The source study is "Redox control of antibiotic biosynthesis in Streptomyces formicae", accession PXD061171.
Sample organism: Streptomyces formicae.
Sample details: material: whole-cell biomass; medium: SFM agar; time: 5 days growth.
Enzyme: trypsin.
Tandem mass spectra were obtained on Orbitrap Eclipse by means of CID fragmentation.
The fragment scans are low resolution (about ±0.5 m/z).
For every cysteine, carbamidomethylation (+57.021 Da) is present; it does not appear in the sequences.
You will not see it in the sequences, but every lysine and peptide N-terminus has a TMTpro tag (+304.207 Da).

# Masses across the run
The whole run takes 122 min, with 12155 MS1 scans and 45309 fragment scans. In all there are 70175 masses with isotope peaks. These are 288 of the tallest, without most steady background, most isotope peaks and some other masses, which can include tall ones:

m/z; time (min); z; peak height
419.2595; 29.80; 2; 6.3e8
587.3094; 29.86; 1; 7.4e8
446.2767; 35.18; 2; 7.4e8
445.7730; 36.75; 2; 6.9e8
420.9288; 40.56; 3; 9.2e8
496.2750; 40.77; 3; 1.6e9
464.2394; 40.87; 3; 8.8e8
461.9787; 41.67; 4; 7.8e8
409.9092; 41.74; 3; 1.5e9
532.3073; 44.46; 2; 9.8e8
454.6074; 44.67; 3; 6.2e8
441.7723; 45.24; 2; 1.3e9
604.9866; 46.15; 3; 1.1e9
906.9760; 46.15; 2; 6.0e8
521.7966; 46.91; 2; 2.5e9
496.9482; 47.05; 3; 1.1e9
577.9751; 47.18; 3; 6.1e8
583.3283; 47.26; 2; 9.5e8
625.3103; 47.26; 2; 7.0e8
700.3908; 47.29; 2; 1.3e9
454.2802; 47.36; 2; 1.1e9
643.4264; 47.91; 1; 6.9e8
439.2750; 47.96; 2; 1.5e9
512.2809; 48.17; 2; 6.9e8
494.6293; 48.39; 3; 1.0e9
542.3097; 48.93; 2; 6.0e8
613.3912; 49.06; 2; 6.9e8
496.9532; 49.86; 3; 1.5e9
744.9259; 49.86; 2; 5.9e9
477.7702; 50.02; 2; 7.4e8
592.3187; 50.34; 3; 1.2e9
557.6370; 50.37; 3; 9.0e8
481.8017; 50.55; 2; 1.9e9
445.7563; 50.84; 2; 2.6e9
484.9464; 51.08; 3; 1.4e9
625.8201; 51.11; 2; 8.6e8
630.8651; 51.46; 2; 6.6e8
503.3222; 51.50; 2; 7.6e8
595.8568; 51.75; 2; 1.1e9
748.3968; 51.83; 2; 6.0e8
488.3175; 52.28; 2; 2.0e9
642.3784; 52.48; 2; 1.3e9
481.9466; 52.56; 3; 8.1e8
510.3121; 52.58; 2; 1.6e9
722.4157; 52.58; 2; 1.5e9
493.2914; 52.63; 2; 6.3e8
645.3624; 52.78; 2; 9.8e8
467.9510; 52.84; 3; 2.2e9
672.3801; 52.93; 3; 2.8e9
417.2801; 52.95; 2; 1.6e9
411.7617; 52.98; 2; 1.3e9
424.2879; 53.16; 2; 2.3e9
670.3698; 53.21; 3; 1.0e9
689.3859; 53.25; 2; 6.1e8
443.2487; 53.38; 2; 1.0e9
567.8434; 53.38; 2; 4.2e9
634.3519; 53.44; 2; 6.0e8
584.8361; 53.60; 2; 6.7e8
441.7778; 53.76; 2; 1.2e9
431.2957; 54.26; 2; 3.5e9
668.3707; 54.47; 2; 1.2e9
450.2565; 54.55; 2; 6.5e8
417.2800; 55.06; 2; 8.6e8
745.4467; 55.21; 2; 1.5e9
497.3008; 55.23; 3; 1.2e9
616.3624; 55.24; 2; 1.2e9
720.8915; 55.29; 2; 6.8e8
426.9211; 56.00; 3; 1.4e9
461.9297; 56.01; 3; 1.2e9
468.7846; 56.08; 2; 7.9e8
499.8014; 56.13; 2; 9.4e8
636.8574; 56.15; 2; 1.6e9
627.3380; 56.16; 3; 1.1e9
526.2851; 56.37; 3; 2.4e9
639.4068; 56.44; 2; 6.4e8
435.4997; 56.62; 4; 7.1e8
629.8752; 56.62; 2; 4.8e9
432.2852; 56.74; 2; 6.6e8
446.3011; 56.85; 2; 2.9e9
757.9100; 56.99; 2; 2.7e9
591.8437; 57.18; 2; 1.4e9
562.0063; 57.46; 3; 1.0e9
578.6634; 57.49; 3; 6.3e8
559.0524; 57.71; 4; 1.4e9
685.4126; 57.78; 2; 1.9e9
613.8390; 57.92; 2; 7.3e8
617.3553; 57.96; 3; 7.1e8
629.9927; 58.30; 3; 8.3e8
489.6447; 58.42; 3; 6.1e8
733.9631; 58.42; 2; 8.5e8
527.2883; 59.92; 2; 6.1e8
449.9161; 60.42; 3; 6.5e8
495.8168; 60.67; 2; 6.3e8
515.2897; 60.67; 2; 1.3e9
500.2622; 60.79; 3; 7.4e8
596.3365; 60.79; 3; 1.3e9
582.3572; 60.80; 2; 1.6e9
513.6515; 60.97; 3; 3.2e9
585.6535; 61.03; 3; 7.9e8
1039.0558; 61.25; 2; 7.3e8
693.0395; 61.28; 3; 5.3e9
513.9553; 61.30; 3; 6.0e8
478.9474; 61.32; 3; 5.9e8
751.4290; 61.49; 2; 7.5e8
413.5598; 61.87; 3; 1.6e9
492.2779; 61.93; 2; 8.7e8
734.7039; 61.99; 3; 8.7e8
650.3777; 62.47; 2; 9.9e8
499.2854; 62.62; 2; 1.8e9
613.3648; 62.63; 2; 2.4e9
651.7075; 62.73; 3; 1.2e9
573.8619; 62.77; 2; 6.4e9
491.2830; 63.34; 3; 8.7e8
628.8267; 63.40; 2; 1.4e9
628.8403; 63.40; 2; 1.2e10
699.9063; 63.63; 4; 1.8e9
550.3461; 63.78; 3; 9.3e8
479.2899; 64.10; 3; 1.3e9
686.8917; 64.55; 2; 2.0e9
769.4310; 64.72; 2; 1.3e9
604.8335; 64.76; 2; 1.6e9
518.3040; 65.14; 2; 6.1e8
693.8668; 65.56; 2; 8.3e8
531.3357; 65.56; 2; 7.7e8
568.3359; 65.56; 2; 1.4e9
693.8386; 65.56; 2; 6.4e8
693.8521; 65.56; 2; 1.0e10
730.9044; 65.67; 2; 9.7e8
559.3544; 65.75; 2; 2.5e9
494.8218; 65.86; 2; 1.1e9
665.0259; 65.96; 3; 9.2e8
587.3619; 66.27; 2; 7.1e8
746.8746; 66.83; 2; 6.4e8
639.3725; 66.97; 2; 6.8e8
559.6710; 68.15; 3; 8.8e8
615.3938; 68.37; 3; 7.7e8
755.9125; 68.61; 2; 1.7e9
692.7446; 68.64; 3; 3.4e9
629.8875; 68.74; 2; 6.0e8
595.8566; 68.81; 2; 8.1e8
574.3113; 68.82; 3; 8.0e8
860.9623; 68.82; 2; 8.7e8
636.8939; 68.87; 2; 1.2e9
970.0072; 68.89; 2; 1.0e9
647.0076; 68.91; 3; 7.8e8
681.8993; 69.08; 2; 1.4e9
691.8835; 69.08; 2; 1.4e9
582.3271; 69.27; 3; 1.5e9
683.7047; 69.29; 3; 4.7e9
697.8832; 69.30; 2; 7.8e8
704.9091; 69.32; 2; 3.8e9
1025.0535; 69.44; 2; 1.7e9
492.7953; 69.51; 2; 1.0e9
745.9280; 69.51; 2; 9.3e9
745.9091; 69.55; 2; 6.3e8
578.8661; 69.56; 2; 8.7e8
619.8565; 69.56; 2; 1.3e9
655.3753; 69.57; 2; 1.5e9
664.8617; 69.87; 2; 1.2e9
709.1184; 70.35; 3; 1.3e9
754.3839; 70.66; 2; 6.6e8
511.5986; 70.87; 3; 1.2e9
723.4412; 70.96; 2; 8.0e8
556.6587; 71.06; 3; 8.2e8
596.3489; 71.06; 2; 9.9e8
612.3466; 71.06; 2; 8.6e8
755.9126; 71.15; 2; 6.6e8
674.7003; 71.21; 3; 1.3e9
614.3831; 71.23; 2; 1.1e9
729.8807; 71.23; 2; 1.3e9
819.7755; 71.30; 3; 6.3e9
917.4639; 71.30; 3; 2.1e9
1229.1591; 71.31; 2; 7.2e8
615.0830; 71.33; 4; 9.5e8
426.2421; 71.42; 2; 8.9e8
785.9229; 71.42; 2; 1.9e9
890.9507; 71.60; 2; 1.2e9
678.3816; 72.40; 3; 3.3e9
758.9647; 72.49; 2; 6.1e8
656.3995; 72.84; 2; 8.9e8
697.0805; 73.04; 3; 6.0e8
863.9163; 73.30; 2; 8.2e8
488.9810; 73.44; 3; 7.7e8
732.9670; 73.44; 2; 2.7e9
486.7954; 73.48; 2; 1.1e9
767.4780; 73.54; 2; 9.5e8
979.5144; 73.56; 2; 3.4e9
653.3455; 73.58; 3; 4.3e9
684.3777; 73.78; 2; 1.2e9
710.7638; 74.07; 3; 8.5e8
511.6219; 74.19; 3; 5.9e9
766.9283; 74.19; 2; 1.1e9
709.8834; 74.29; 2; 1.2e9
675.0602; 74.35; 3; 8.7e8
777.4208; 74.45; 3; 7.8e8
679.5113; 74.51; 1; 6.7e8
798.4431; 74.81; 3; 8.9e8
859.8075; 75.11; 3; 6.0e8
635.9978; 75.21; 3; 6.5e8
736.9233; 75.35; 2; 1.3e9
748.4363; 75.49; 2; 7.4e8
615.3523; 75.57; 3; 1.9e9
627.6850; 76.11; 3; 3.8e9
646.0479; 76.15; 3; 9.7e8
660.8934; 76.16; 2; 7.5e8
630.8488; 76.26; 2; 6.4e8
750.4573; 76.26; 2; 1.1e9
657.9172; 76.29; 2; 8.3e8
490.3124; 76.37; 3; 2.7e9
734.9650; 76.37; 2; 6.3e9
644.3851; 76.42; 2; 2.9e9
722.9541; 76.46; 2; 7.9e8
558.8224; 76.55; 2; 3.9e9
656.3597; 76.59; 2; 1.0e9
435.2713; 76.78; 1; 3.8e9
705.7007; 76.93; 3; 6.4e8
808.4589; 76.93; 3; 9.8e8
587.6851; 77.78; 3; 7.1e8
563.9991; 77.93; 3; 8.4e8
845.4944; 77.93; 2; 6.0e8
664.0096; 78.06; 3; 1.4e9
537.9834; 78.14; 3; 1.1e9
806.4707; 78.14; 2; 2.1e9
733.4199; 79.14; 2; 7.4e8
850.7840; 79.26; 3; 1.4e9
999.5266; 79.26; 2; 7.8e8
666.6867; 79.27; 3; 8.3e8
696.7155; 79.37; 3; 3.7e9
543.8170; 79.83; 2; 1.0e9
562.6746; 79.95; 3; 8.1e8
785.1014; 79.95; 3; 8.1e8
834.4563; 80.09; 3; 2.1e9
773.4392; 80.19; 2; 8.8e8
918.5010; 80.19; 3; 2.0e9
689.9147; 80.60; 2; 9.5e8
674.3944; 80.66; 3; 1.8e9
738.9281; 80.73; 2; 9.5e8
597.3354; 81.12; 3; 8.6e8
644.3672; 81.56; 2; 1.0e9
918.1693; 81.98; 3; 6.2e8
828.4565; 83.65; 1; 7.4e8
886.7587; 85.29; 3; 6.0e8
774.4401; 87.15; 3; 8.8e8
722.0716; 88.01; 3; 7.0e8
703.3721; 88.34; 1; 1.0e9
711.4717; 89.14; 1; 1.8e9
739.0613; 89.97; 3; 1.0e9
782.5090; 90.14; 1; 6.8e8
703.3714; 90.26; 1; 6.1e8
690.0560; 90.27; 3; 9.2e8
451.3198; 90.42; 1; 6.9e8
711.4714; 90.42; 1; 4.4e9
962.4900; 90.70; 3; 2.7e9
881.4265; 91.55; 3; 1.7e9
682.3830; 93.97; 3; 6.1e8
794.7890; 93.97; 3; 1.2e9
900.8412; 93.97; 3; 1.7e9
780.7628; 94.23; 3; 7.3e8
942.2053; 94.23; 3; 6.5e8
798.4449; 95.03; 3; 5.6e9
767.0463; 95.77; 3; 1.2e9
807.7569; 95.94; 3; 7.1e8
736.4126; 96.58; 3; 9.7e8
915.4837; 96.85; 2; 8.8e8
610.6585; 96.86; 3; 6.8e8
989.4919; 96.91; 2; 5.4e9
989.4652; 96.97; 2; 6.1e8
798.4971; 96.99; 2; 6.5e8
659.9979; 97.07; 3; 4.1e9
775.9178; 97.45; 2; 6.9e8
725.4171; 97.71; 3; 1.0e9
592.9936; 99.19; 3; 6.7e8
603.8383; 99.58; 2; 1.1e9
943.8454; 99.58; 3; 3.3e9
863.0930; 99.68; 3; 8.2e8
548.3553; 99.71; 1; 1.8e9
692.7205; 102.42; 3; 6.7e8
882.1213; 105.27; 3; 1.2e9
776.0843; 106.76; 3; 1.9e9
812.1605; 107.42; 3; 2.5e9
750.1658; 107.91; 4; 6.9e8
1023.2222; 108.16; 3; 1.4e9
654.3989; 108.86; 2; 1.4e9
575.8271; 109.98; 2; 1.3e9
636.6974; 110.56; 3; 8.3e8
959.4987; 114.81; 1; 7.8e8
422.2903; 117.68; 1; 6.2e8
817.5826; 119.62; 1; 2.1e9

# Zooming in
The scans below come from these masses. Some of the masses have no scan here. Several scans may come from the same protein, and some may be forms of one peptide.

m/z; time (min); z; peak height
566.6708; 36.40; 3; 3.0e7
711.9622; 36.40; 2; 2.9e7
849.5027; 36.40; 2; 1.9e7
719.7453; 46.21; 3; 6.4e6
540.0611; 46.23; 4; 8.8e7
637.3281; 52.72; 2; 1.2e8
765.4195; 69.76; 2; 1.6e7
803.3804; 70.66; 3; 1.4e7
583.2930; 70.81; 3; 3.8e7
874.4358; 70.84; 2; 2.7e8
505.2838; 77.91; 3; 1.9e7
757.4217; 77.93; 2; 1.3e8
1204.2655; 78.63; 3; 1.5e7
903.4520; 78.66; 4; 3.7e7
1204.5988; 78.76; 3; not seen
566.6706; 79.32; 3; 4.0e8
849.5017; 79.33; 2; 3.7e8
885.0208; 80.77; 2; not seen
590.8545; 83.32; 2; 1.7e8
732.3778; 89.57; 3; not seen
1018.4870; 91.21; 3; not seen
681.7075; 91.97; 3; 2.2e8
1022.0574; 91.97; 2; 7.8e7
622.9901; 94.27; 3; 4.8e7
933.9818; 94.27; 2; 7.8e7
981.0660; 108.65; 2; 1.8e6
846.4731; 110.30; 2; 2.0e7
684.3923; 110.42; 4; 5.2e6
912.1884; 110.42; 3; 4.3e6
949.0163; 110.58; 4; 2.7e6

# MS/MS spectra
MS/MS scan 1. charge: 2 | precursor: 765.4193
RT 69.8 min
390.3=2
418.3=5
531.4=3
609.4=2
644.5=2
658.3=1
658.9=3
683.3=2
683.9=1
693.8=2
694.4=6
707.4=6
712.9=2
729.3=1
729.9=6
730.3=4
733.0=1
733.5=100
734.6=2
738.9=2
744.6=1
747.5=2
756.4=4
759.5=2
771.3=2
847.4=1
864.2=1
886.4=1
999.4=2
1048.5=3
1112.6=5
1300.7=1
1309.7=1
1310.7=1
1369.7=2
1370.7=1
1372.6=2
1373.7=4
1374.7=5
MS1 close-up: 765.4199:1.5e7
Proposed peptide: IIIDTYGGM(+15.99)AR
Assignment confidence: probable
Ions assigned: y10+ at 1112.6, b1+ at 418.3, precursor-H2O++ at 756.4, b2+ at 531.4, b4+ at 759.5, y7+ at 771.3, b3+ at 644.5, y9+ at 999.4, a1+ at 390.3

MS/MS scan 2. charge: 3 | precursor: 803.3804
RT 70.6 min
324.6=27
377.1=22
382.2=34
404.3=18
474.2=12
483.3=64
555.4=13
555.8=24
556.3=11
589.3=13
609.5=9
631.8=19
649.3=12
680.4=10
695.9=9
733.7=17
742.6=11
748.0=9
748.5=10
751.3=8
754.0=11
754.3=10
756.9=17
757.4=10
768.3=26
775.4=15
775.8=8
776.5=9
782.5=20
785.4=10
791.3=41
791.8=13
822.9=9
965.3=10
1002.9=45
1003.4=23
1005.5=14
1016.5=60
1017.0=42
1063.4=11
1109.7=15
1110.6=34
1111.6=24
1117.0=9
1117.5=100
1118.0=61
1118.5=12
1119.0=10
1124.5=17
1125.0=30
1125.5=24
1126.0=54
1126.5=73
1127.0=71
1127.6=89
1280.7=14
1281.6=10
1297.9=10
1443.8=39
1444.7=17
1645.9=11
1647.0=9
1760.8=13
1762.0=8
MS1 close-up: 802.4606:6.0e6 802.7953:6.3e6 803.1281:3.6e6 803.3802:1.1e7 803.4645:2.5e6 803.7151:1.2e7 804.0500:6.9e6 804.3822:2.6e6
Proposed peptide: VGGSGLFGSYVDSDDRDSDR
Assignment confidence: probable
Ions assigned: b19++ at 1117.5, y8++ at 483.3, b17++ at 1016.5, y19++ at 1002.9, b12+ at 1443.8, y6++ at 382.2, y5++ at 324.6, y3+ at 377.1, b1+ at 404.3, b12+ isotope at 1444.7, b13-H2O++ at 756.9, b6+ at 775.4, b15+ at 1760.8, y4-H2O+ at 474.2, y9-NH3+ at 1063.4, b14+ at 1645.9, y8+ at 965.3, b14+ isotope at 1647.0, b15+ isotope at 1762.0

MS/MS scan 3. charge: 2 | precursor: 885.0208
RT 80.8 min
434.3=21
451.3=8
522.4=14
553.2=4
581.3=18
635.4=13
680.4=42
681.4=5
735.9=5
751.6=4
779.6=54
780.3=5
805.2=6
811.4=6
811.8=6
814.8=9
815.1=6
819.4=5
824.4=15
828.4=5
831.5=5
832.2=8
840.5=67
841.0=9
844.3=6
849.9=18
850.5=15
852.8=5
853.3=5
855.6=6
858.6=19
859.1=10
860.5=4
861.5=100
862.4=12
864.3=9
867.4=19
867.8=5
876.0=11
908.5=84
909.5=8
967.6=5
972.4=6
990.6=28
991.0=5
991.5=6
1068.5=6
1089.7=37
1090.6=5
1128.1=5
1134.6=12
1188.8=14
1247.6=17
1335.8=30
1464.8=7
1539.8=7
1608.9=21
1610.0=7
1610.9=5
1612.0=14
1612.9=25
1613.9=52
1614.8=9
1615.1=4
Proposed peptide: EFVVEPELKA
Assignment confidence: secure
Ions assigned: y5+ at 861.5, b5+ at 908.5, b9++ at 840.5, b4+ at 779.6, b3+ at 680.4, y7+ at 1089.7, y9+ at 1335.8, y6+ at 990.6, b1+ at 434.3, b2+ at 581.3, b8+ at 1247.6, y8+ at 1188.8, y2+ at 522.4, y3+ at 635.4, y5+ isotope at 862.4, b7+ at 1134.6, precursor-H2O++ at 876.0, b5+ isotope at 909.5, b3+ isotope at 681.4, y7+ isotope at 1090.6, a2+ at 553.2, a4+ at 751.6

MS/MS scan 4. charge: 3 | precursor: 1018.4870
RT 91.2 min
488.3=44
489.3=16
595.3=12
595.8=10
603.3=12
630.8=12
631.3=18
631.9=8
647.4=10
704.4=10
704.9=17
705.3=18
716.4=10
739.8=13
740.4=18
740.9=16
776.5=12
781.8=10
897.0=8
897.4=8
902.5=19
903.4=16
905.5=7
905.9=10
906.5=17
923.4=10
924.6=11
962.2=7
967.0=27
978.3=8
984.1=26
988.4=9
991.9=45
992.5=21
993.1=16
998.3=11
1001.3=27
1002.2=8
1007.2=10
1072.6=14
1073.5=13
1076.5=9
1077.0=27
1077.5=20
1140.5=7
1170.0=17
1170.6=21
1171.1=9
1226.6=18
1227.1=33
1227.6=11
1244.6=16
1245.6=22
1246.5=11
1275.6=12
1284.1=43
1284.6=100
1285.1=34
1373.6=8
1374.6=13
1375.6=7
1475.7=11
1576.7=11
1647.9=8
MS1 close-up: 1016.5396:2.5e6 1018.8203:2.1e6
Proposed peptide: NLDEFHEAFATTEGDGLWLDPSER
Assignment confidence: secure
Ions assigned: b15++ at 991.9, y4+ at 488.3, b20++ at 1284.1, b17++ at 1077.0, y10-NH3+ at 1170.6, y7+ at 902.5, y11-H2O+ or b19++ at 1226.6, b5-NH3+ at 906.5, b18++ at 1170.0, y4+ isotope at 489.3, y11+ at 1244.6, y9+ at 1072.6, b10++ at 739.8, b8++ at 630.8, b7++ at 595.3, y5+ at 603.3, b4+ at 776.5, y6+ at 716.4, b3+ at 647.4, b5+ at 923.4, b9++ at 704.4, b13++ at 905.9, y16++ at 897.4, y12+ at 1373.6

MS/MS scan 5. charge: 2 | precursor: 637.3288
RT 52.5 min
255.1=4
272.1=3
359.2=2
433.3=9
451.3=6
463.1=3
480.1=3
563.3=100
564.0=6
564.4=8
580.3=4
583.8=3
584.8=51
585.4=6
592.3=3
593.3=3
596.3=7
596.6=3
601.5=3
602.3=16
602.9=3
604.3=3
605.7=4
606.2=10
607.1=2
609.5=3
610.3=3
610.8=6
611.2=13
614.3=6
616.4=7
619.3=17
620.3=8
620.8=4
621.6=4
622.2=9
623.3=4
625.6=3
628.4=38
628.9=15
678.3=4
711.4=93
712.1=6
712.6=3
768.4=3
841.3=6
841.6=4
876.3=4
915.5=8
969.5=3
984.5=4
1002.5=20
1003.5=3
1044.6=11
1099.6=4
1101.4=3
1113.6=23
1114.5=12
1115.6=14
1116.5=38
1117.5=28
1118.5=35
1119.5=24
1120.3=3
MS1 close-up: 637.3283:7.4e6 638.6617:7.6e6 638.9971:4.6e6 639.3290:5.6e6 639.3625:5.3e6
Proposed peptide: QYDGFSPR
Assignment confidence: secure
Ions assigned: y5+ at 563.3, b3+ at 711.4, precursor-H2O++ at 628.4, b6+ at 1002.5, b1+ at 433.3, b5+ at 915.5, b2+ at 596.3, y7+ at 841.3, b6-H2O+ at 984.5, b7+ at 1099.6, y6+ at 678.3, y2+ at 272.1, b6+ isotope at 1003.5, b4+ at 768.4, y3+ at 359.2

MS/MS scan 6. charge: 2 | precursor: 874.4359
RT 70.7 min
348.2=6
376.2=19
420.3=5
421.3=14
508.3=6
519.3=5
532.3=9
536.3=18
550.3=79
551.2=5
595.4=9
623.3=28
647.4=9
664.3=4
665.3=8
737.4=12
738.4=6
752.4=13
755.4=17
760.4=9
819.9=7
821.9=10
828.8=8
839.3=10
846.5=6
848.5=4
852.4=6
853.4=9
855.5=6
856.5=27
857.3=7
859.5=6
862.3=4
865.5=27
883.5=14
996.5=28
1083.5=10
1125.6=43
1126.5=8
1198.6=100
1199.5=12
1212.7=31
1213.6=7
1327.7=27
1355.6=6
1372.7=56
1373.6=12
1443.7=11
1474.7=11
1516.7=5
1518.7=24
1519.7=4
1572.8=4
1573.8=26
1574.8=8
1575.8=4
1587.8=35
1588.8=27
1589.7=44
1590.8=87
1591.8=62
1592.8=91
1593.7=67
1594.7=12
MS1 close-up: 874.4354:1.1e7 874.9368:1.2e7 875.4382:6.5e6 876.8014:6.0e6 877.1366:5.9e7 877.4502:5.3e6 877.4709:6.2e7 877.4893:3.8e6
Proposed peptide: ACSPYLSDEFVR
Assignment confidence: secure
Ions assigned: b8+ at 1198.6, y4+ at 550.3, y11+ at 1372.7, y9+ at 1125.6, y10+ at 1212.7, b6+ at 996.5, b3+ at 623.3, y7+ or b5-H2O+ at 865.5, b9+ at 1327.7, b11+ at 1573.8, b1+ at 376.2, b2+ at 536.3, y3+ at 421.3, b5+ at 883.5, y6+ at 752.4, b8+ isotope at 1199.5, y11+ isotope at 1373.6, b10+ at 1474.7, b7+ at 1083.5, y5-H2O+ at 647.4, y4-H2O+ at 532.3, a3+ at 595.4, y9+ isotope at 1126.5, b11+ isotope at 1574.8, y5+ at 665.3, y10+ isotope at 1213.6, a5+ at 855.5, y11-NH3+ at 1355.6, a1+ at 348.2, a2+ at 508.3, y4+ isotope at 551.2, b2-NH3+ at 519.3, y7-NH3+ at 848.5

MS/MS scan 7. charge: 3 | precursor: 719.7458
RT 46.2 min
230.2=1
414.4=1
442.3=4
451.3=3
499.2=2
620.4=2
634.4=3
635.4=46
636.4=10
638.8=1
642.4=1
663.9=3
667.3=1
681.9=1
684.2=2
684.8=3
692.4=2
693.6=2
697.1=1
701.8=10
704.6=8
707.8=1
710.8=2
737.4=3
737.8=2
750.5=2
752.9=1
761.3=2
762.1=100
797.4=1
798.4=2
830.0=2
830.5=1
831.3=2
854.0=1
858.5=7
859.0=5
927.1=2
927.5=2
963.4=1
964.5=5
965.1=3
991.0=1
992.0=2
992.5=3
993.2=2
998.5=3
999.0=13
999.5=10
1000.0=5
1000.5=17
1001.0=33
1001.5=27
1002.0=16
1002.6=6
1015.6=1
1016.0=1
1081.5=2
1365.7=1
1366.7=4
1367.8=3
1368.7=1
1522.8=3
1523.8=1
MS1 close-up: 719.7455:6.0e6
Proposed peptide: HGGGAFSGKDPSK
Assignment confidence: secure
Ions assigned: b10++ at 762.1, y3+ at 635.4, y3+ isotope at 636.4, b9++ at 704.6, y12++ at 858.5, b1+ at 442.3, y7++ at 663.9, b10+ at 1522.8, y8++ at 737.4, y4+ at 750.5, b10+ isotope at 1523.8

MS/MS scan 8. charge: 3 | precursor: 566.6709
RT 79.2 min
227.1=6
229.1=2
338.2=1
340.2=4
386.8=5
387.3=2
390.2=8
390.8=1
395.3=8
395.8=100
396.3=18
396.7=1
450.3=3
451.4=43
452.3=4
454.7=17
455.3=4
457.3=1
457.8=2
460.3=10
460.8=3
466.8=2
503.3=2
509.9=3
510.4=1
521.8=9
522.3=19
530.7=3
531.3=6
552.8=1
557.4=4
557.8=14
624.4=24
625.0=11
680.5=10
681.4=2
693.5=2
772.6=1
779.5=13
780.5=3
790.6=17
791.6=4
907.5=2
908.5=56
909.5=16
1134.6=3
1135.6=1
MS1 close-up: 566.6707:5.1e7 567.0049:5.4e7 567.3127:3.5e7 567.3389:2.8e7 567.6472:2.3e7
Relative to scan 3, this peptide measures about 71.04 Da lighter. The peaks in common include that scan's b3+, b4+, b5+ and b7+. Shifted by that mass: that scan's y2+ to 451.4 (y1+ here), y5+ to 790.6 (y4+ here).
Proposed peptide: EFVVEPELK
Assignment confidence: secure
Ions assigned: y4++ at 395.8, b5+ at 908.5, y1+ at 451.4, y4+ at 790.6, b5++ at 454.7, b5+ isotope at 909.5, b4+ at 779.5, b3+ at 680.5, y5++ at 460.3, b4++ at 390.2, y4-H2O++ at 386.8, y4+ isotope at 791.6, y1+ isotope at 452.3, y6++ at 509.9, b4+ isotope at 780.5, b7+ at 1134.6, b3+ isotope at 681.4, y3+ at 693.5, b7+ isotope at 1135.6

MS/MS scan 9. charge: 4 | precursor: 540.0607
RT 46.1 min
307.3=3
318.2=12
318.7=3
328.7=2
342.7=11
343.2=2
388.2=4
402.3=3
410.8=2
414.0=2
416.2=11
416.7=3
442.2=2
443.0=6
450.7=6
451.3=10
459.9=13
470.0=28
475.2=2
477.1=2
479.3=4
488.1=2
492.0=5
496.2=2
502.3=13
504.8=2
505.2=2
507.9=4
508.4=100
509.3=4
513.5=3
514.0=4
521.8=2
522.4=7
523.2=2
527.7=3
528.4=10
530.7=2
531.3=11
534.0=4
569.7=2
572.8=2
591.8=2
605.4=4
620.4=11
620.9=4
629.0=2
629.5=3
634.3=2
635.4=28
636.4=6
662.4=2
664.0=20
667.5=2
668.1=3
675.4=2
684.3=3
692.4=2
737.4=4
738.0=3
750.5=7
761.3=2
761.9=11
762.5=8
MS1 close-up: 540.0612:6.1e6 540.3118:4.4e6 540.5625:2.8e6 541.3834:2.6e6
The same neutral mass as scan 7, in a different charge state and at about the same time. Recurring here: scan 7's b1+, b10++, y3+, y4+ and y7++.
Proposed peptide: HGGGAFSGKDPSK
Assignment confidence: secure
Ions assigned: b10+++ at 508.4, b9+++ at 470.0, y3+ at 635.4, y7++ at 664.0, b7++ at 459.9, y3++ at 318.2, y6++ at 620.4, b10++ at 761.9, b5++ at 342.7, b6++ at 416.2, a3+ at 528.4, y1+ at 451.3, y4+ at 750.5, y3+ isotope at 636.4, b5+ at 684.3, b1+ at 442.2

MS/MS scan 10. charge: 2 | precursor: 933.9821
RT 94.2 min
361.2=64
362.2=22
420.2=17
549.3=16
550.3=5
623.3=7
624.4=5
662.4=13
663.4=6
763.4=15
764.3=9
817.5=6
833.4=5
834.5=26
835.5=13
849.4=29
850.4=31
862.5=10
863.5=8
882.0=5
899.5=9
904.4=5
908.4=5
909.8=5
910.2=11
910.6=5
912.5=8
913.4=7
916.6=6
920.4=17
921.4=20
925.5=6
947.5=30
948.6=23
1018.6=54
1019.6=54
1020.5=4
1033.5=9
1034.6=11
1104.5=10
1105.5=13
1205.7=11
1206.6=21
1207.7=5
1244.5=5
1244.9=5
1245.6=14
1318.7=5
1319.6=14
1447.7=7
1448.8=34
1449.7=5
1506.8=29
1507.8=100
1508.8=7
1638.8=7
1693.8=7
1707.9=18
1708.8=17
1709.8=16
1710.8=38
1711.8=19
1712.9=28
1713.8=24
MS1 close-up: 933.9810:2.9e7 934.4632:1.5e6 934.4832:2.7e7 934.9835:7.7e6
Proposed peptide: DELTALAPEFDWR
Assignment confidence: secure
Ions assigned: y2+ at 361.2, b7+ at 1018.6, b6+ at 947.5, b11+ at 1506.8, y6+ at 849.4, b5+ at 834.5, b6+ isotope at 948.6, y2+ isotope at 362.2, y7+ at 920.4, b1+ at 420.2, b2+ at 549.3, b4+ at 763.4, b5+ isotope at 835.5, b3+ at 662.4, y10+ at 1205.7, y9+ at 1104.5, b4+ isotope at 764.3, y8+ at 1033.5, y12+ at 1447.7, y4+ at 623.3, b3+ isotope at 663.4, b5-NH3+ at 817.5, y11+ at 1318.7, b9+ at 1244.9, b2+ isotope at 550.3

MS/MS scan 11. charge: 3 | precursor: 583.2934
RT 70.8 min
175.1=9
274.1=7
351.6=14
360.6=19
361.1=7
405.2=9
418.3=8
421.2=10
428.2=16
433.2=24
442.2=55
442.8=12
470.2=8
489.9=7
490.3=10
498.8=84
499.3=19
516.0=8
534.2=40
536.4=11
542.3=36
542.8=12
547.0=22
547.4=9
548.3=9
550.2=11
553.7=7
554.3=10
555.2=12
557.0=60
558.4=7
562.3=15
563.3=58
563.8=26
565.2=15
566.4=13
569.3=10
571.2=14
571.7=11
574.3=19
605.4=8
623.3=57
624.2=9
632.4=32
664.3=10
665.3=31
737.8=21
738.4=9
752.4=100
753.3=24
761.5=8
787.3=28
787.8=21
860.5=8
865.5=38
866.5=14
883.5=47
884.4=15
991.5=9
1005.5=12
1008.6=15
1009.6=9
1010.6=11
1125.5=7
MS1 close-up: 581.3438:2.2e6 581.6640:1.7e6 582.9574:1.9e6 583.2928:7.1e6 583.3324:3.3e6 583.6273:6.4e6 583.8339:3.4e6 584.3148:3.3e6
The same neutral mass as scan 6, at another charge and at about the same time. The peaks in common include that scan's b2+, b3+, b5+, y3+, y4+, y5+, y6+ and y9+.
Proposed peptide: ACSPYLSDEFVR
Assignment confidence: secure
Ions assigned: y6+ at 752.4, b6++ at 498.8, y9++ at 563.3, b3+ at 623.3, b5++ at 442.2, b5+ at 883.5, y7+ at 865.5, b7++ at 542.3, y5+ at 665.3, b11++ at 787.3, y6+ isotope at 753.3, y7++ at 433.2, b10++ at 737.8, b5+ isotope at 884.4, y7+ isotope at 866.5, b2+ at 536.4, y4+ at 550.2, y3+ at 421.2, y9-H2O++ at 554.3, b9++ at 664.3, y1+ at 175.1, b3+ isotope at 624.2, b3-H2O+ at 605.4, y9+ at 1125.5, b6-H2O++ at 489.9, y2+ at 274.1

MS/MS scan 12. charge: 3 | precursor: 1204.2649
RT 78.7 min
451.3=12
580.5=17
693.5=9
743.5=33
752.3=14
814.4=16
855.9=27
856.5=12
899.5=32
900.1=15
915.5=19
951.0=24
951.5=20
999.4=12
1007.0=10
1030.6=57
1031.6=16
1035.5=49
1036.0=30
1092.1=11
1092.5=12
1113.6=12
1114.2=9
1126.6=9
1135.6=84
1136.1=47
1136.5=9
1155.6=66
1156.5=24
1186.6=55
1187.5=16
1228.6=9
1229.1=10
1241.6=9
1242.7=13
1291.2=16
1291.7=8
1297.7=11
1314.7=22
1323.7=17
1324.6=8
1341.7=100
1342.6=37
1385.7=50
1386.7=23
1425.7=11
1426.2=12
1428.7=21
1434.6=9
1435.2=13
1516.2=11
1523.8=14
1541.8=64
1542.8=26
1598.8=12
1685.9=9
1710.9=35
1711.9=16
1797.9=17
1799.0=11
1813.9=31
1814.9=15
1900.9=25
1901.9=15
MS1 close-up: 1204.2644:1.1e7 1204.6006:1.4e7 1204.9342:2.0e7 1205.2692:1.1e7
Proposed peptide: GFDGASCGVSVSIGSQSPDIAQGVDTAYEK
Assignment confidence: secure
Ions assigned: b11+ at 1341.7, y19++ at 1135.6, b9+ at 1155.6, b13+ at 1541.8, y6+ at 1030.6, y8+ at 1186.6, y10+ at 1385.7, y17++ at 1035.5, b11+ isotope at 1342.6, y13+ at 1710.9, y3+ at 743.5, y14++ at 899.5, b16+ at 1813.9, y13++ at 855.9, b13+ isotope at 1542.8, b17+ at 1900.9, b17++ at 951.0, b9+ isotope at 1156.5, y9+ at 1314.7, b12+ at 1428.7, y5+ at 915.5, y14+ at 1797.9, y2+ at 580.5, b11-H2O+ at 1323.7, y13+ isotope at 1711.9, y4+ at 814.4, y8+ isotope at 1187.5, b24++ at 1291.2, y6+ isotope at 1031.6, b17+ isotope at 1901.9, b16+ isotope at 1814.9, b5+ at 752.3, b13-H2O+ at 1523.8, b10+ at 1242.7, b20++ at 1113.6, b14+ at 1598.8, y18++ at 1092.5, y1+ at 451.3, b7+ at 999.4, y9-NH3+ or y23-H2O++ at 1297.7, b27-H2O++ at 1425.7, b28++ at 1516.2, y14+ isotope at 1799.0, y21++ at 1229.1, y16++ at 1007.0, b27++ at 1434.6, b23++ at 1241.6, b15+ at 1685.9, y10++ at 693.5, y19-H2O++ at 1126.6, b11-H2O+ isotope at 1324.6

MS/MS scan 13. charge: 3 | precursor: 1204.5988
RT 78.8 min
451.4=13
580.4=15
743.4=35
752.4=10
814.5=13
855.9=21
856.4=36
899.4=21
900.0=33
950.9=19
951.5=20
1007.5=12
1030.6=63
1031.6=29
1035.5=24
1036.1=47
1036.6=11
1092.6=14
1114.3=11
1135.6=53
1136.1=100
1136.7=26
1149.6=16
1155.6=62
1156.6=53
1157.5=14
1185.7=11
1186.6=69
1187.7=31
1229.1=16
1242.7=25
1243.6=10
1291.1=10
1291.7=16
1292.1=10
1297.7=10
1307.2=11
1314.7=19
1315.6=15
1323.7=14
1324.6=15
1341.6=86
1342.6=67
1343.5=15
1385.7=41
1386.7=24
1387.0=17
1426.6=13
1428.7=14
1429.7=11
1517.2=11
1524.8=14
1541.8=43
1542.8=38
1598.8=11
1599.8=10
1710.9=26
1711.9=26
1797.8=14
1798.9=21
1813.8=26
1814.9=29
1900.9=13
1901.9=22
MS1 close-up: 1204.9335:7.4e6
Compared with scan 12, this peptide measures about 1.00 Da heavier. Shared peaks include scan 12's y9+, y10+, y13+, y13++, y14+, y16++, y18++ and y21++.
Proposed peptide: GFDGASCGVSVSIGSQ(+0.98)SPDIAQGVDTAYEK
Assignment confidence: uncertain
Runners-up: GFDGASCGVSVSIGSQSPDIAQGVDTAYEK with an M+1 precursor (outside chance); GFDGASCGVSVSIGSQSPDIAQ(+0.98)GVDTAYEK (outside chance)
Ions assigned, taking the likeliest candidate: y19++ at 1136.1, b11+ at 1341.6, y8+ at 1186.6, b11+ isotope at 1342.6, y6+ at 1030.6, b9+ at 1155.6, b9+ isotope at 1156.6, y17++ at 1036.1, b13+ at 1541.8, y10+ at 1385.7, b13+ isotope at 1542.8, y3+ at 743.4, y8+ isotope at 1187.7, y6+ isotope at 1031.6, y13+ at 1710.9, y13+ isotope at 1711.9, y10+ isotope at 1386.7, b17+ at 1901.9, y13++ at 855.9, b17++ at 951.5, y9+ at 1314.7, b24++ at 1291.7, b21++ at 1149.6, y21++ at 1229.1, y2+ at 580.4, y9+ isotope at 1315.6, b12+ at 1428.7, y14+ at 1797.8, b11-H2O+ at 1323.7, y18++ at 1092.6, y1+ at 451.4, y4+ at 814.5, y16++ at 1007.5, b20++ at 1114.3, b12+ isotope at 1429.7, y20++ at 1185.7, y23++ at 1307.2, b14+ at 1598.8, b5+ at 752.4, y9-NH3+ at 1297.7, b14+ isotope at 1599.8

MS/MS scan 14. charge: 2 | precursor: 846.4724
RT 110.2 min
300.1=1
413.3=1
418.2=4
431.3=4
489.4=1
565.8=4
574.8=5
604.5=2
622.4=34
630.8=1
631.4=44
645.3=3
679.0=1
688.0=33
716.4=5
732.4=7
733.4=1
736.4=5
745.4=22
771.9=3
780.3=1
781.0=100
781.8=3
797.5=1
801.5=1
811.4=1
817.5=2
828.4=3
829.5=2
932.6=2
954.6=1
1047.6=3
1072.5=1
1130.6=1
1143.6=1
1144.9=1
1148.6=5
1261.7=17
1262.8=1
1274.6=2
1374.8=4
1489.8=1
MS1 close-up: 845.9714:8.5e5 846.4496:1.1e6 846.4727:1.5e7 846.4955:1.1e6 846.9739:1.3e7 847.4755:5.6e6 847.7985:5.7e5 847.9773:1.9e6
Proposed peptide: IADQISDTILDAL
Assignment confidence: probable
Ions assigned: b11++ at 745.4, b9+ at 1261.7, b4+ at 732.4, b8+ at 1148.6, y4+ at 431.3, b1+ at 418.2, b10+ at 1374.8, b7+ at 1047.6, y6+ at 645.3, b5-NH3+ at 828.4, y12+ at 1274.6, b3+ at 604.5, a5+ at 817.5, b6+ at 932.6, b4+ isotope at 733.4, b9+ isotope at 1262.8, b11+ at 1489.8, b2+ at 489.4

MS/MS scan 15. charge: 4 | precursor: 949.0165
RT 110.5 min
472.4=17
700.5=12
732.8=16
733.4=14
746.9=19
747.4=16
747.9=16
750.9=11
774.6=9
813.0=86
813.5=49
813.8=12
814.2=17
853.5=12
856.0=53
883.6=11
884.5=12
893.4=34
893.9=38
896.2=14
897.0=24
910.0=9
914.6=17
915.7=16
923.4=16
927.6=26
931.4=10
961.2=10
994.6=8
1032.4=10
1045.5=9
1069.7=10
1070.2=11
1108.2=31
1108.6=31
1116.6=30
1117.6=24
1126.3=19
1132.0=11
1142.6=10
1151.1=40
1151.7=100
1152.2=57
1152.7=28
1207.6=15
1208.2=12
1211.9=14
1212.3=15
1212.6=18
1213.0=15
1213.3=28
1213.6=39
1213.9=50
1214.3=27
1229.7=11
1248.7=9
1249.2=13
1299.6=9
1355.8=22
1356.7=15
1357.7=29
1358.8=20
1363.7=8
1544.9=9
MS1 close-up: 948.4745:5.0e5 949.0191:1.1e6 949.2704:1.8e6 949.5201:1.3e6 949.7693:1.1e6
Proposed peptide: LFTSESVTEGHPDKIADQISDTILDALLR
Assignment confidence: secure
Ions assigned: b17+++ at 813.0, b16-H2O++ at 1152.2, y7+ at 813.5, y18++ at 1151.1, b19+++ at 893.4, b25+++ at 1108.2, y10+ at 1116.6, y12+ at 1357.7, y10+ isotope at 1117.6, b10+ at 1355.8, y12+ isotope at 1358.8, b11++ at 746.9, y11-NH3+ at 1212.6, y4+ at 472.4, y8+ at 914.6, b10+ isotope at 1356.7, y6+ at 700.5, b15+++ at 750.9, y11+ at 1229.7, y16++ at 1045.5, b16+++ at 774.6, y20++ at 1248.7, y22++ at 1363.7

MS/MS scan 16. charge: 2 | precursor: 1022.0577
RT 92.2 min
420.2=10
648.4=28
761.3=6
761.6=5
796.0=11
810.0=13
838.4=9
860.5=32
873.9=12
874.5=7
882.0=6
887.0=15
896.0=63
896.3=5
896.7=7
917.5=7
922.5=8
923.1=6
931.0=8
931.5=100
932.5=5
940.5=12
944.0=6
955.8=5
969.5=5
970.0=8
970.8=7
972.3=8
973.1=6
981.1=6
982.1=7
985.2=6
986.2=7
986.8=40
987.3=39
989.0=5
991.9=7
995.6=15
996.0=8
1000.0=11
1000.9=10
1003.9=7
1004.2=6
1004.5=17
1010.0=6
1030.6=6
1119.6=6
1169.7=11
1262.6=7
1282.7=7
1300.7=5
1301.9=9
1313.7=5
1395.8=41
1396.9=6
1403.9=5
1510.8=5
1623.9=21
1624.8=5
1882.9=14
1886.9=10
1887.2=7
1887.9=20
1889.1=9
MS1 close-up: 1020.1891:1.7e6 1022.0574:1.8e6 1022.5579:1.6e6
Proposed peptide: DLDLLRPIYSQTAAY
Assignment confidence: secure
Ions assigned: b14++ at 931.5, b13++ at 896.0, y12+ at 1395.8, b12++ at 860.5, b3+ at 648.4, y14+ at 1623.9, y9-H2O+ at 995.6, b13-H2O++ at 887.0, b11++ at 810.0, y10+ at 1169.7, b1+ at 420.2, y11+ at 1282.7, b5+ at 874.5, b6+ at 1030.6, y12+ isotope at 1396.9, b9+ at 1403.9, y14+ isotope at 1624.8, y13+ at 1510.8, b4+ at 761.6

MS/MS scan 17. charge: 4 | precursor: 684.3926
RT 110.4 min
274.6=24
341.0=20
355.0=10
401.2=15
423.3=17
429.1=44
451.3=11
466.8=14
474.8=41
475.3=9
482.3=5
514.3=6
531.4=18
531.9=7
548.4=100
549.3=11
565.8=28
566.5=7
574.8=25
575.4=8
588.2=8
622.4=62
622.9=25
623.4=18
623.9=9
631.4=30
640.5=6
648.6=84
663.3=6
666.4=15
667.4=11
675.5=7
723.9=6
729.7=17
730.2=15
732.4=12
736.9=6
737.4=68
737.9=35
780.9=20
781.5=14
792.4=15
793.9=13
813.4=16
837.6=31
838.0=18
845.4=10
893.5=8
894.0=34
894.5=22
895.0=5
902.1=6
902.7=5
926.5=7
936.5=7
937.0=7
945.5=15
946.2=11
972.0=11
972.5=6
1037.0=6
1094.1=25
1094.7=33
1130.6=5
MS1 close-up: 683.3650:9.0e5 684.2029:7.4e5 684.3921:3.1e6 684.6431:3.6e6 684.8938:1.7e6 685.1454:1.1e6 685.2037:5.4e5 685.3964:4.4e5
Proposed peptide: IADQISDTILDALLREDPK
Assignment confidence: secure
Ions assigned: y2+ at 548.4, y10++ at 737.4, b9-H2O++ at 622.4, y5++ at 474.8, b14++ at 894.0, b13++ at 837.6, b9++ at 631.4, b17++ at 1094.1, y2++ at 274.6, b12++ at 780.9, y2-NH3+ or y6++ at 531.4, y14++ at 945.5, y4+ at 792.4, y11++ at 793.9, b4+ at 732.4, y1+ at 451.3, b15++ at 972.0, y2+ isotope at 549.3, b5+ at 845.4, y14-H2O++ at 936.5, y3+ at 663.3, y13++ at 902.1, b8-H2O+ at 1130.6

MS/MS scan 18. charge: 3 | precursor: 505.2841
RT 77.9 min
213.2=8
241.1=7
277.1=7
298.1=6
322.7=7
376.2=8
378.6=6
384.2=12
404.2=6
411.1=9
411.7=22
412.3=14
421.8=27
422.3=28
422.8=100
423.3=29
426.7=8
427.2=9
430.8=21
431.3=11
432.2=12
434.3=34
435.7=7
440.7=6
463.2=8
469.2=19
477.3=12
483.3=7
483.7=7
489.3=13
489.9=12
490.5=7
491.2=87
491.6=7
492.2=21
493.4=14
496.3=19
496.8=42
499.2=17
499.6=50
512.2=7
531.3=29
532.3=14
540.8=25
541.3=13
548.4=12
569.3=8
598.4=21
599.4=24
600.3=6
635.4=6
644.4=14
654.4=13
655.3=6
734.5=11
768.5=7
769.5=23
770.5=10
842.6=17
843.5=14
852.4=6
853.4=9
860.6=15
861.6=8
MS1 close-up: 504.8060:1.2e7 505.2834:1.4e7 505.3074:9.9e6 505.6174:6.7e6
Proposed peptide: IIIDTYGGMAR
Assignment confidence: secure
Ions assigned: y5+ at 491.2, precursor-H2O+++ at 499.6, y4+ at 434.3, b2+ at 531.3, b5-H2O++ at 421.8, b7++ at 540.8, b5++ at 430.8, b5+ at 860.6, b3+ at 644.4, b2+ isotope at 532.3, y6+ at 654.4, b8++ at 569.3, b5+ isotope at 861.6, b6++ at 512.2, y8++ at 435.7, y9-H2O++ at 483.3, y6+ isotope at 655.3

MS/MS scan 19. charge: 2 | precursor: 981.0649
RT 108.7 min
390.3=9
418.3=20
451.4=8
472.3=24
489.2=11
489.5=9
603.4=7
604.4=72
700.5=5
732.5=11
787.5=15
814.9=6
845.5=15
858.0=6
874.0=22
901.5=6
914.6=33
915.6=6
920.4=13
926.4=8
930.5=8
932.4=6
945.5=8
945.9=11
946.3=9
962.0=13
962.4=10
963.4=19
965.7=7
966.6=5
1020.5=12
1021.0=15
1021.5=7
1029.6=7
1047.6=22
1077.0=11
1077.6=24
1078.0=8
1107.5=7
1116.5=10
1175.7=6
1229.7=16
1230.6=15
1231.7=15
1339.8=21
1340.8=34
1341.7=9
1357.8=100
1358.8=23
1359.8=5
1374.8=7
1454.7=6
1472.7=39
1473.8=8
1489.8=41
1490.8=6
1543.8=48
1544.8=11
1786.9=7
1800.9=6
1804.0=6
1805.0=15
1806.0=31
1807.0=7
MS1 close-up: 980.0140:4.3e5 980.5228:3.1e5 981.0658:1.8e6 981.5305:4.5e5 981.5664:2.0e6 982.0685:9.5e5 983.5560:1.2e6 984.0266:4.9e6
Against scan 14, the neutral mass is about 269.18 Da heavier. The peaks in common include that scan's b1+, b2+, b3+, b4+, b6+, b7+, b10+ and b11+. Shifted by that mass: scan 14's y4+ to 700.5 (y6+ here), y6+ to 914.6 (y8+ here), y12+ to 1543.8 (y14+ here).
Proposed peptide: IADQISDTILDALLR
Assignment confidence: secure
Ions assigned: y12+ at 1357.8, b3+ at 604.4, y14+ at 1543.8, b11+ at 1489.8, y13+ at 1472.7, y12-NH3+ at 1340.8, y8+ at 914.6, y4+ at 472.3, y12+ isotope at 1358.8, b7+ at 1047.6, y12-H2O+ at 1339.8, b1+ at 418.3, y11+ at 1229.7, b5+ at 845.5, y11+ isotope at 1230.6, b2+ at 489.2, b4+ at 732.5, y14+ isotope at 1544.8, y10+ at 1116.5, y12-NH3+ isotope at 1341.7, a1+ at 390.3, y13+ isotope at 1473.8, b14+ at 1786.9, b10+ at 1374.8, y13-H2O+ at 1454.7, b6+ at 932.4, b11+ isotope at 1490.8, y6+ at 700.5

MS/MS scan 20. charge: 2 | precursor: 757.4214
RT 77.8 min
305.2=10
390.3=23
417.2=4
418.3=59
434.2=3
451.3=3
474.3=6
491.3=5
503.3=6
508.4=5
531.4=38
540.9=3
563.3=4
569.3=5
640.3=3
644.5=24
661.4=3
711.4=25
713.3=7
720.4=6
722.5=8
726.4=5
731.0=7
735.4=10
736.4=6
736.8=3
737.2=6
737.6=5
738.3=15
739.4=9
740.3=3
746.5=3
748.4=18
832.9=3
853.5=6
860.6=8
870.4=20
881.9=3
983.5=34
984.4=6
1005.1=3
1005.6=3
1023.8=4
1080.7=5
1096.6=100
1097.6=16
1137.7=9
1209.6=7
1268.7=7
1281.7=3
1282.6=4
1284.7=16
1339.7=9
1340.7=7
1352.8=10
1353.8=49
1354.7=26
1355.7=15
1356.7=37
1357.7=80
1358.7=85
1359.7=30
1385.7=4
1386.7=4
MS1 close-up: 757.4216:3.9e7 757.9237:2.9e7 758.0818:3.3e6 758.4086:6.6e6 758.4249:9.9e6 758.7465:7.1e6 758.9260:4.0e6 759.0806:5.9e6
The same neutral mass as scan 18, at another charge and at about the same time. Recurring here: that scan's b2+, b3+, b5+, y4+ and y5+.
Proposed peptide: IIIDTYGGMAR
Assignment confidence: secure
Ions assigned: y10+ at 1096.6, b1+ at 418.3, b2+ at 531.4, y9+ at 983.5, b3+ at 644.5, a1+ at 390.3, y8+ at 870.4, precursor-H2O++ at 748.4, y10+ isotope at 1097.6, y7-NH3+ at 738.3, b10+ at 1339.7, y7-NH3+ isotope at 739.4, b8+ at 1137.7, b5+ at 860.6, b10+ isotope at 1340.7, b9+ at 1268.7, a2+ at 503.3, y9+ isotope at 984.4, y5-NH3+ at 474.3, b7+ at 1080.7, y5+ at 491.3, y4-NH3+ at 417.2, b6+ at 1023.8, b6-H2O+ at 1005.6, y4+ at 434.2

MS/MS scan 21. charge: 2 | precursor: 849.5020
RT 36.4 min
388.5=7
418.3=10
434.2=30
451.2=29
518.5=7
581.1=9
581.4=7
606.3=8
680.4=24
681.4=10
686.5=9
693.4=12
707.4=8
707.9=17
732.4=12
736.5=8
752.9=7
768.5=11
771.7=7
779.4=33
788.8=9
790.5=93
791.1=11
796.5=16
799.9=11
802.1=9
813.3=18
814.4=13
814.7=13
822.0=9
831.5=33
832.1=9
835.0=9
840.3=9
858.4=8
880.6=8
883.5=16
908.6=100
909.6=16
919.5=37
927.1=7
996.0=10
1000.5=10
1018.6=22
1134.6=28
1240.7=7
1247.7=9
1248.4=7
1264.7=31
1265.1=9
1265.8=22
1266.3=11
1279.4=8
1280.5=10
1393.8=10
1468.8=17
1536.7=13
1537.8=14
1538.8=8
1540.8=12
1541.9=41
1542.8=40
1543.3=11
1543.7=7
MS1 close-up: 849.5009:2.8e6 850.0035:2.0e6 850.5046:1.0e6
The same neutral mass as scan 8, in a different charge state, but 43 min earlier. Recurring here: that scan's b3+, b4+, b5+, b7+, y1+, y3+ and y4+.
Proposed peptide: EFVVEPELK
Assignment confidence: secure
Ions assigned: b5+ at 908.6, y4+ at 790.5, y5+ at 919.5, b4+ at 779.4, y8+ at 1264.7, b1+ at 434.2, y1+ at 451.2, b7+ at 1134.6, b3+ at 680.4, y6+ at 1018.6, b5+ isotope at 909.6, y3+ at 693.4, b3+ isotope at 681.4, b8+ at 1247.7, precursor-H2O++ at 840.3, b2+ at 581.4

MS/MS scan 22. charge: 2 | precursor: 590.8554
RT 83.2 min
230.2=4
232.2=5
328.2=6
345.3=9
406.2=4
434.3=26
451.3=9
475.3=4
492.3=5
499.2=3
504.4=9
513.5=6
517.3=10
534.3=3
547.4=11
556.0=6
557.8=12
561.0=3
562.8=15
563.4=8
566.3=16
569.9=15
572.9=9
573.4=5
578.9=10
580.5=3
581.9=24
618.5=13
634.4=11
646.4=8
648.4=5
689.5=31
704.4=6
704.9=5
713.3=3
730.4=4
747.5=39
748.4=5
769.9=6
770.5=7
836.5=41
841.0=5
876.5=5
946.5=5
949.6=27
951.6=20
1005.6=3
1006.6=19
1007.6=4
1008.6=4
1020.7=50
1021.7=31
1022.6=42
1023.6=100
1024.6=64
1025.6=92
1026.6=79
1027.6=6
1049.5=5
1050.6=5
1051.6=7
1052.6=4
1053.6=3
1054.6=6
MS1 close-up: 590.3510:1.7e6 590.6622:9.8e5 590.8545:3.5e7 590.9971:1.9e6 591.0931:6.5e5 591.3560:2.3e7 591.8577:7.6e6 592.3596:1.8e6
Proposed peptide: ELAAFLGR
Assignment confidence: secure
Ions assigned: b5+ at 836.5, y7+ at 747.5, b4+ at 689.5, b6+ at 949.6, b1+ at 434.3, precursor-H2O++ at 581.9, b7+ at 1006.6, b3+ at 618.5, b2+ at 547.4, y6+ at 634.4, y3+ at 345.3, y5+ at 563.4, y3-NH3+ at 328.2, y7+ isotope at 748.4, y2+ at 232.2, y4+ at 492.3, y7-NH3+ at 730.4, b7+ isotope at 1007.6, a1+ at 406.2

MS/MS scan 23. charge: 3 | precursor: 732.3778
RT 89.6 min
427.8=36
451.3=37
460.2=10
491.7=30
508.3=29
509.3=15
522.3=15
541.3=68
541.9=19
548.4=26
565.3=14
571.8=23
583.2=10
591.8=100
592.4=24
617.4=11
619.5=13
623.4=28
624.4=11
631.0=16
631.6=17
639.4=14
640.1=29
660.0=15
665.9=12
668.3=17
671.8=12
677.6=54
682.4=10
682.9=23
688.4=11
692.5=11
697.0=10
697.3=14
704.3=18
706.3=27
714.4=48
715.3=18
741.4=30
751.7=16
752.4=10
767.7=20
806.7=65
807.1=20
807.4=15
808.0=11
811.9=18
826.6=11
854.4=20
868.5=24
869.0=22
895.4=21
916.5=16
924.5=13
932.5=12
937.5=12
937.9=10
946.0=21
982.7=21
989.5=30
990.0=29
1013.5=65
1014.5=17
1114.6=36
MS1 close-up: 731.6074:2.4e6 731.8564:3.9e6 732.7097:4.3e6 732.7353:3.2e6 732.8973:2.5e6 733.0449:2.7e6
Proposed peptide: DYSALQVTPDDLLGNAQA
Assignment confidence: probable
Ions assigned: y10+ at 1013.5, y11+ at 1114.6, b4+ at 741.4, b16++ at 989.5, b13++ at 868.5, b6+ at 982.7, b5+ at 854.4, b12++ at 811.9, y10+ isotope at 1014.5, y9+ at 916.5, b2-H2O+ at 565.3, y5+ at 460.2, b2+ at 583.2

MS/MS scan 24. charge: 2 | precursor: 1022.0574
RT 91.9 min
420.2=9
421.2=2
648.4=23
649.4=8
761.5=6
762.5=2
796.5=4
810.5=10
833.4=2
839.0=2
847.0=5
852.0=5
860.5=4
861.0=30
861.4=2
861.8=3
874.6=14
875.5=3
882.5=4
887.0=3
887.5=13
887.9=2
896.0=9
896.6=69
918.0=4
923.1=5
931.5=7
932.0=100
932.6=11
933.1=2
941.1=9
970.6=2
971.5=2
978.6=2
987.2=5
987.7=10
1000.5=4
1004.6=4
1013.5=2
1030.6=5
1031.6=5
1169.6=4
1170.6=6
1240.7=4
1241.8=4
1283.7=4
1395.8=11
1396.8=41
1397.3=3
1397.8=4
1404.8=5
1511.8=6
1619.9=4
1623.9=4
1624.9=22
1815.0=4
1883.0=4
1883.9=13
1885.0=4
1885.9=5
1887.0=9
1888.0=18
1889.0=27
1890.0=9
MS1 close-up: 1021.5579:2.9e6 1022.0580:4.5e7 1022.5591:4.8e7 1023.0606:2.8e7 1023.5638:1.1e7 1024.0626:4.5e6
Same precursor as scan 16 and at about the same time. The peaks in common include scan 16's b5+, b6+, b12++, b13++, b14++, y10+, y12+ and y14+.
Proposed peptide: DLDLLRPIYSQTAAY
Assignment confidence: secure
Ions assigned: b14++ at 932.0, b12++ at 861.0, b3+ at 648.4, b5+ at 874.6, y12+ at 1395.8, b1+ at 420.2, b13++ at 896.0, b3+ isotope at 649.4, b4+ at 761.5, b6+ at 1030.6, b8+ at 1240.7, y10+ at 1169.6, y14+ at 1623.9, b5+ isotope at 875.5, b4+ isotope at 762.5, b1+ isotope at 421.2

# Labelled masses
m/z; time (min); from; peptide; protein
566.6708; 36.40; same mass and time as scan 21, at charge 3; EFVVEPELK; metK
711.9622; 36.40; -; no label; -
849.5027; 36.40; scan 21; EFVVEPELK; metK
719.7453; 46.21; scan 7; HGGGAFSGKDPSK; metK
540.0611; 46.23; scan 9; HGGGAFSGKDPSK; metK
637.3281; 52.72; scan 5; QYDGFSPR; Peptidase, M13 family (PepO) (A0A291QN07)
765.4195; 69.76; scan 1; IIIDTYGGM(+15.99)AR; metK
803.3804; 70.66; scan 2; VGGSGLFGSYVDSDDRDSDR; Peptidase, M13 family (PepO) (A0A291QN07)
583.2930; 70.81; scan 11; ACSPYLSDEFVR; Peptidase, M13 family (PepO) (A0A291QN07)
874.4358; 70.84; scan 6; ACSPYLSDEFVR; Peptidase, M13 family (PepO) (A0A291QN07)
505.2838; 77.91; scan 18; IIIDTYGGMAR; metK
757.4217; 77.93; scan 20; IIIDTYGGMAR; metK
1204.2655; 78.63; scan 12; GFDGASCGVSVSIGSQSPDIAQGVDTAYEK; metK
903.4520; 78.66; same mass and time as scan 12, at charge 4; GFDGASCGVSVSIGSQSPDIAQGVDTAYEK; metK
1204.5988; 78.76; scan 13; GFDGASCGVSVSIGSQ(+0.98)SPDIAQGVDTAYEK (modification uncertain); metK
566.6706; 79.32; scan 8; EFVVEPELK; metK
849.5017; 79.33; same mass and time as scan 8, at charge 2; EFVVEPELK; metK
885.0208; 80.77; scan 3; EFVVEPELKA; metK
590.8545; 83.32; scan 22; ELAAFLGR; Peptidase, M13 family (PepO) (A0A291QN07)
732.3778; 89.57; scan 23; DYSALQVTPDDLLGNAQA; Peptidase, M13 family (PepO) (A0A291QN07)
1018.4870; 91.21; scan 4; NLDEFHEAFATTEGDGLWLDPSER; Peptidase, M13 family (PepO) (A0A291QN07)
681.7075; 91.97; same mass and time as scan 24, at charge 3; DLDLLRPIYSQTAAY; metK
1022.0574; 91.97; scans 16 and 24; DLDLLRPIYSQTAAY; metK
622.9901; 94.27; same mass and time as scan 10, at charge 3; DELTALAPEFDWR; Peptidase, M13 family (PepO) (A0A291QN07)
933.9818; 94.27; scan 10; DELTALAPEFDWR; Peptidase, M13 family (PepO) (A0A291QN07)
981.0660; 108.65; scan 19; IADQISDTILDALLR; metK
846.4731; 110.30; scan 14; IADQISDTILDAL; metK
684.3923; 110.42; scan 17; IADQISDTILDALLREDPK; metK
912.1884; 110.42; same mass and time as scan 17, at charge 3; IADQISDTILDALLREDPK; metK
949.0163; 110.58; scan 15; LFTSESVTEGHPDKIADQISDTILDALLR; metK

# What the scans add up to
- Scans 1, 3, 7, 8, 9, 12, 13, 14, 15, 16, 17, 18, 19, 20, 21 and 24: 10 peptides of S-adenosylmethionine synthase (metK, A0A291Q450). These scans cover residues 5-37, 84-113, 216-225, 264-287 and 361-375 of its 402 residues.
- Scans 2, 4, 5, 6, 10, 11, 22 and 23: 7 peptides of Peptidase, M13 family (PepO) (KY5_7856, A0A291QN07). These scans cover residues 117-124, 128-147, 230-242, 292-303, 403-420, 532-539 and 628-651 of its 655 residues.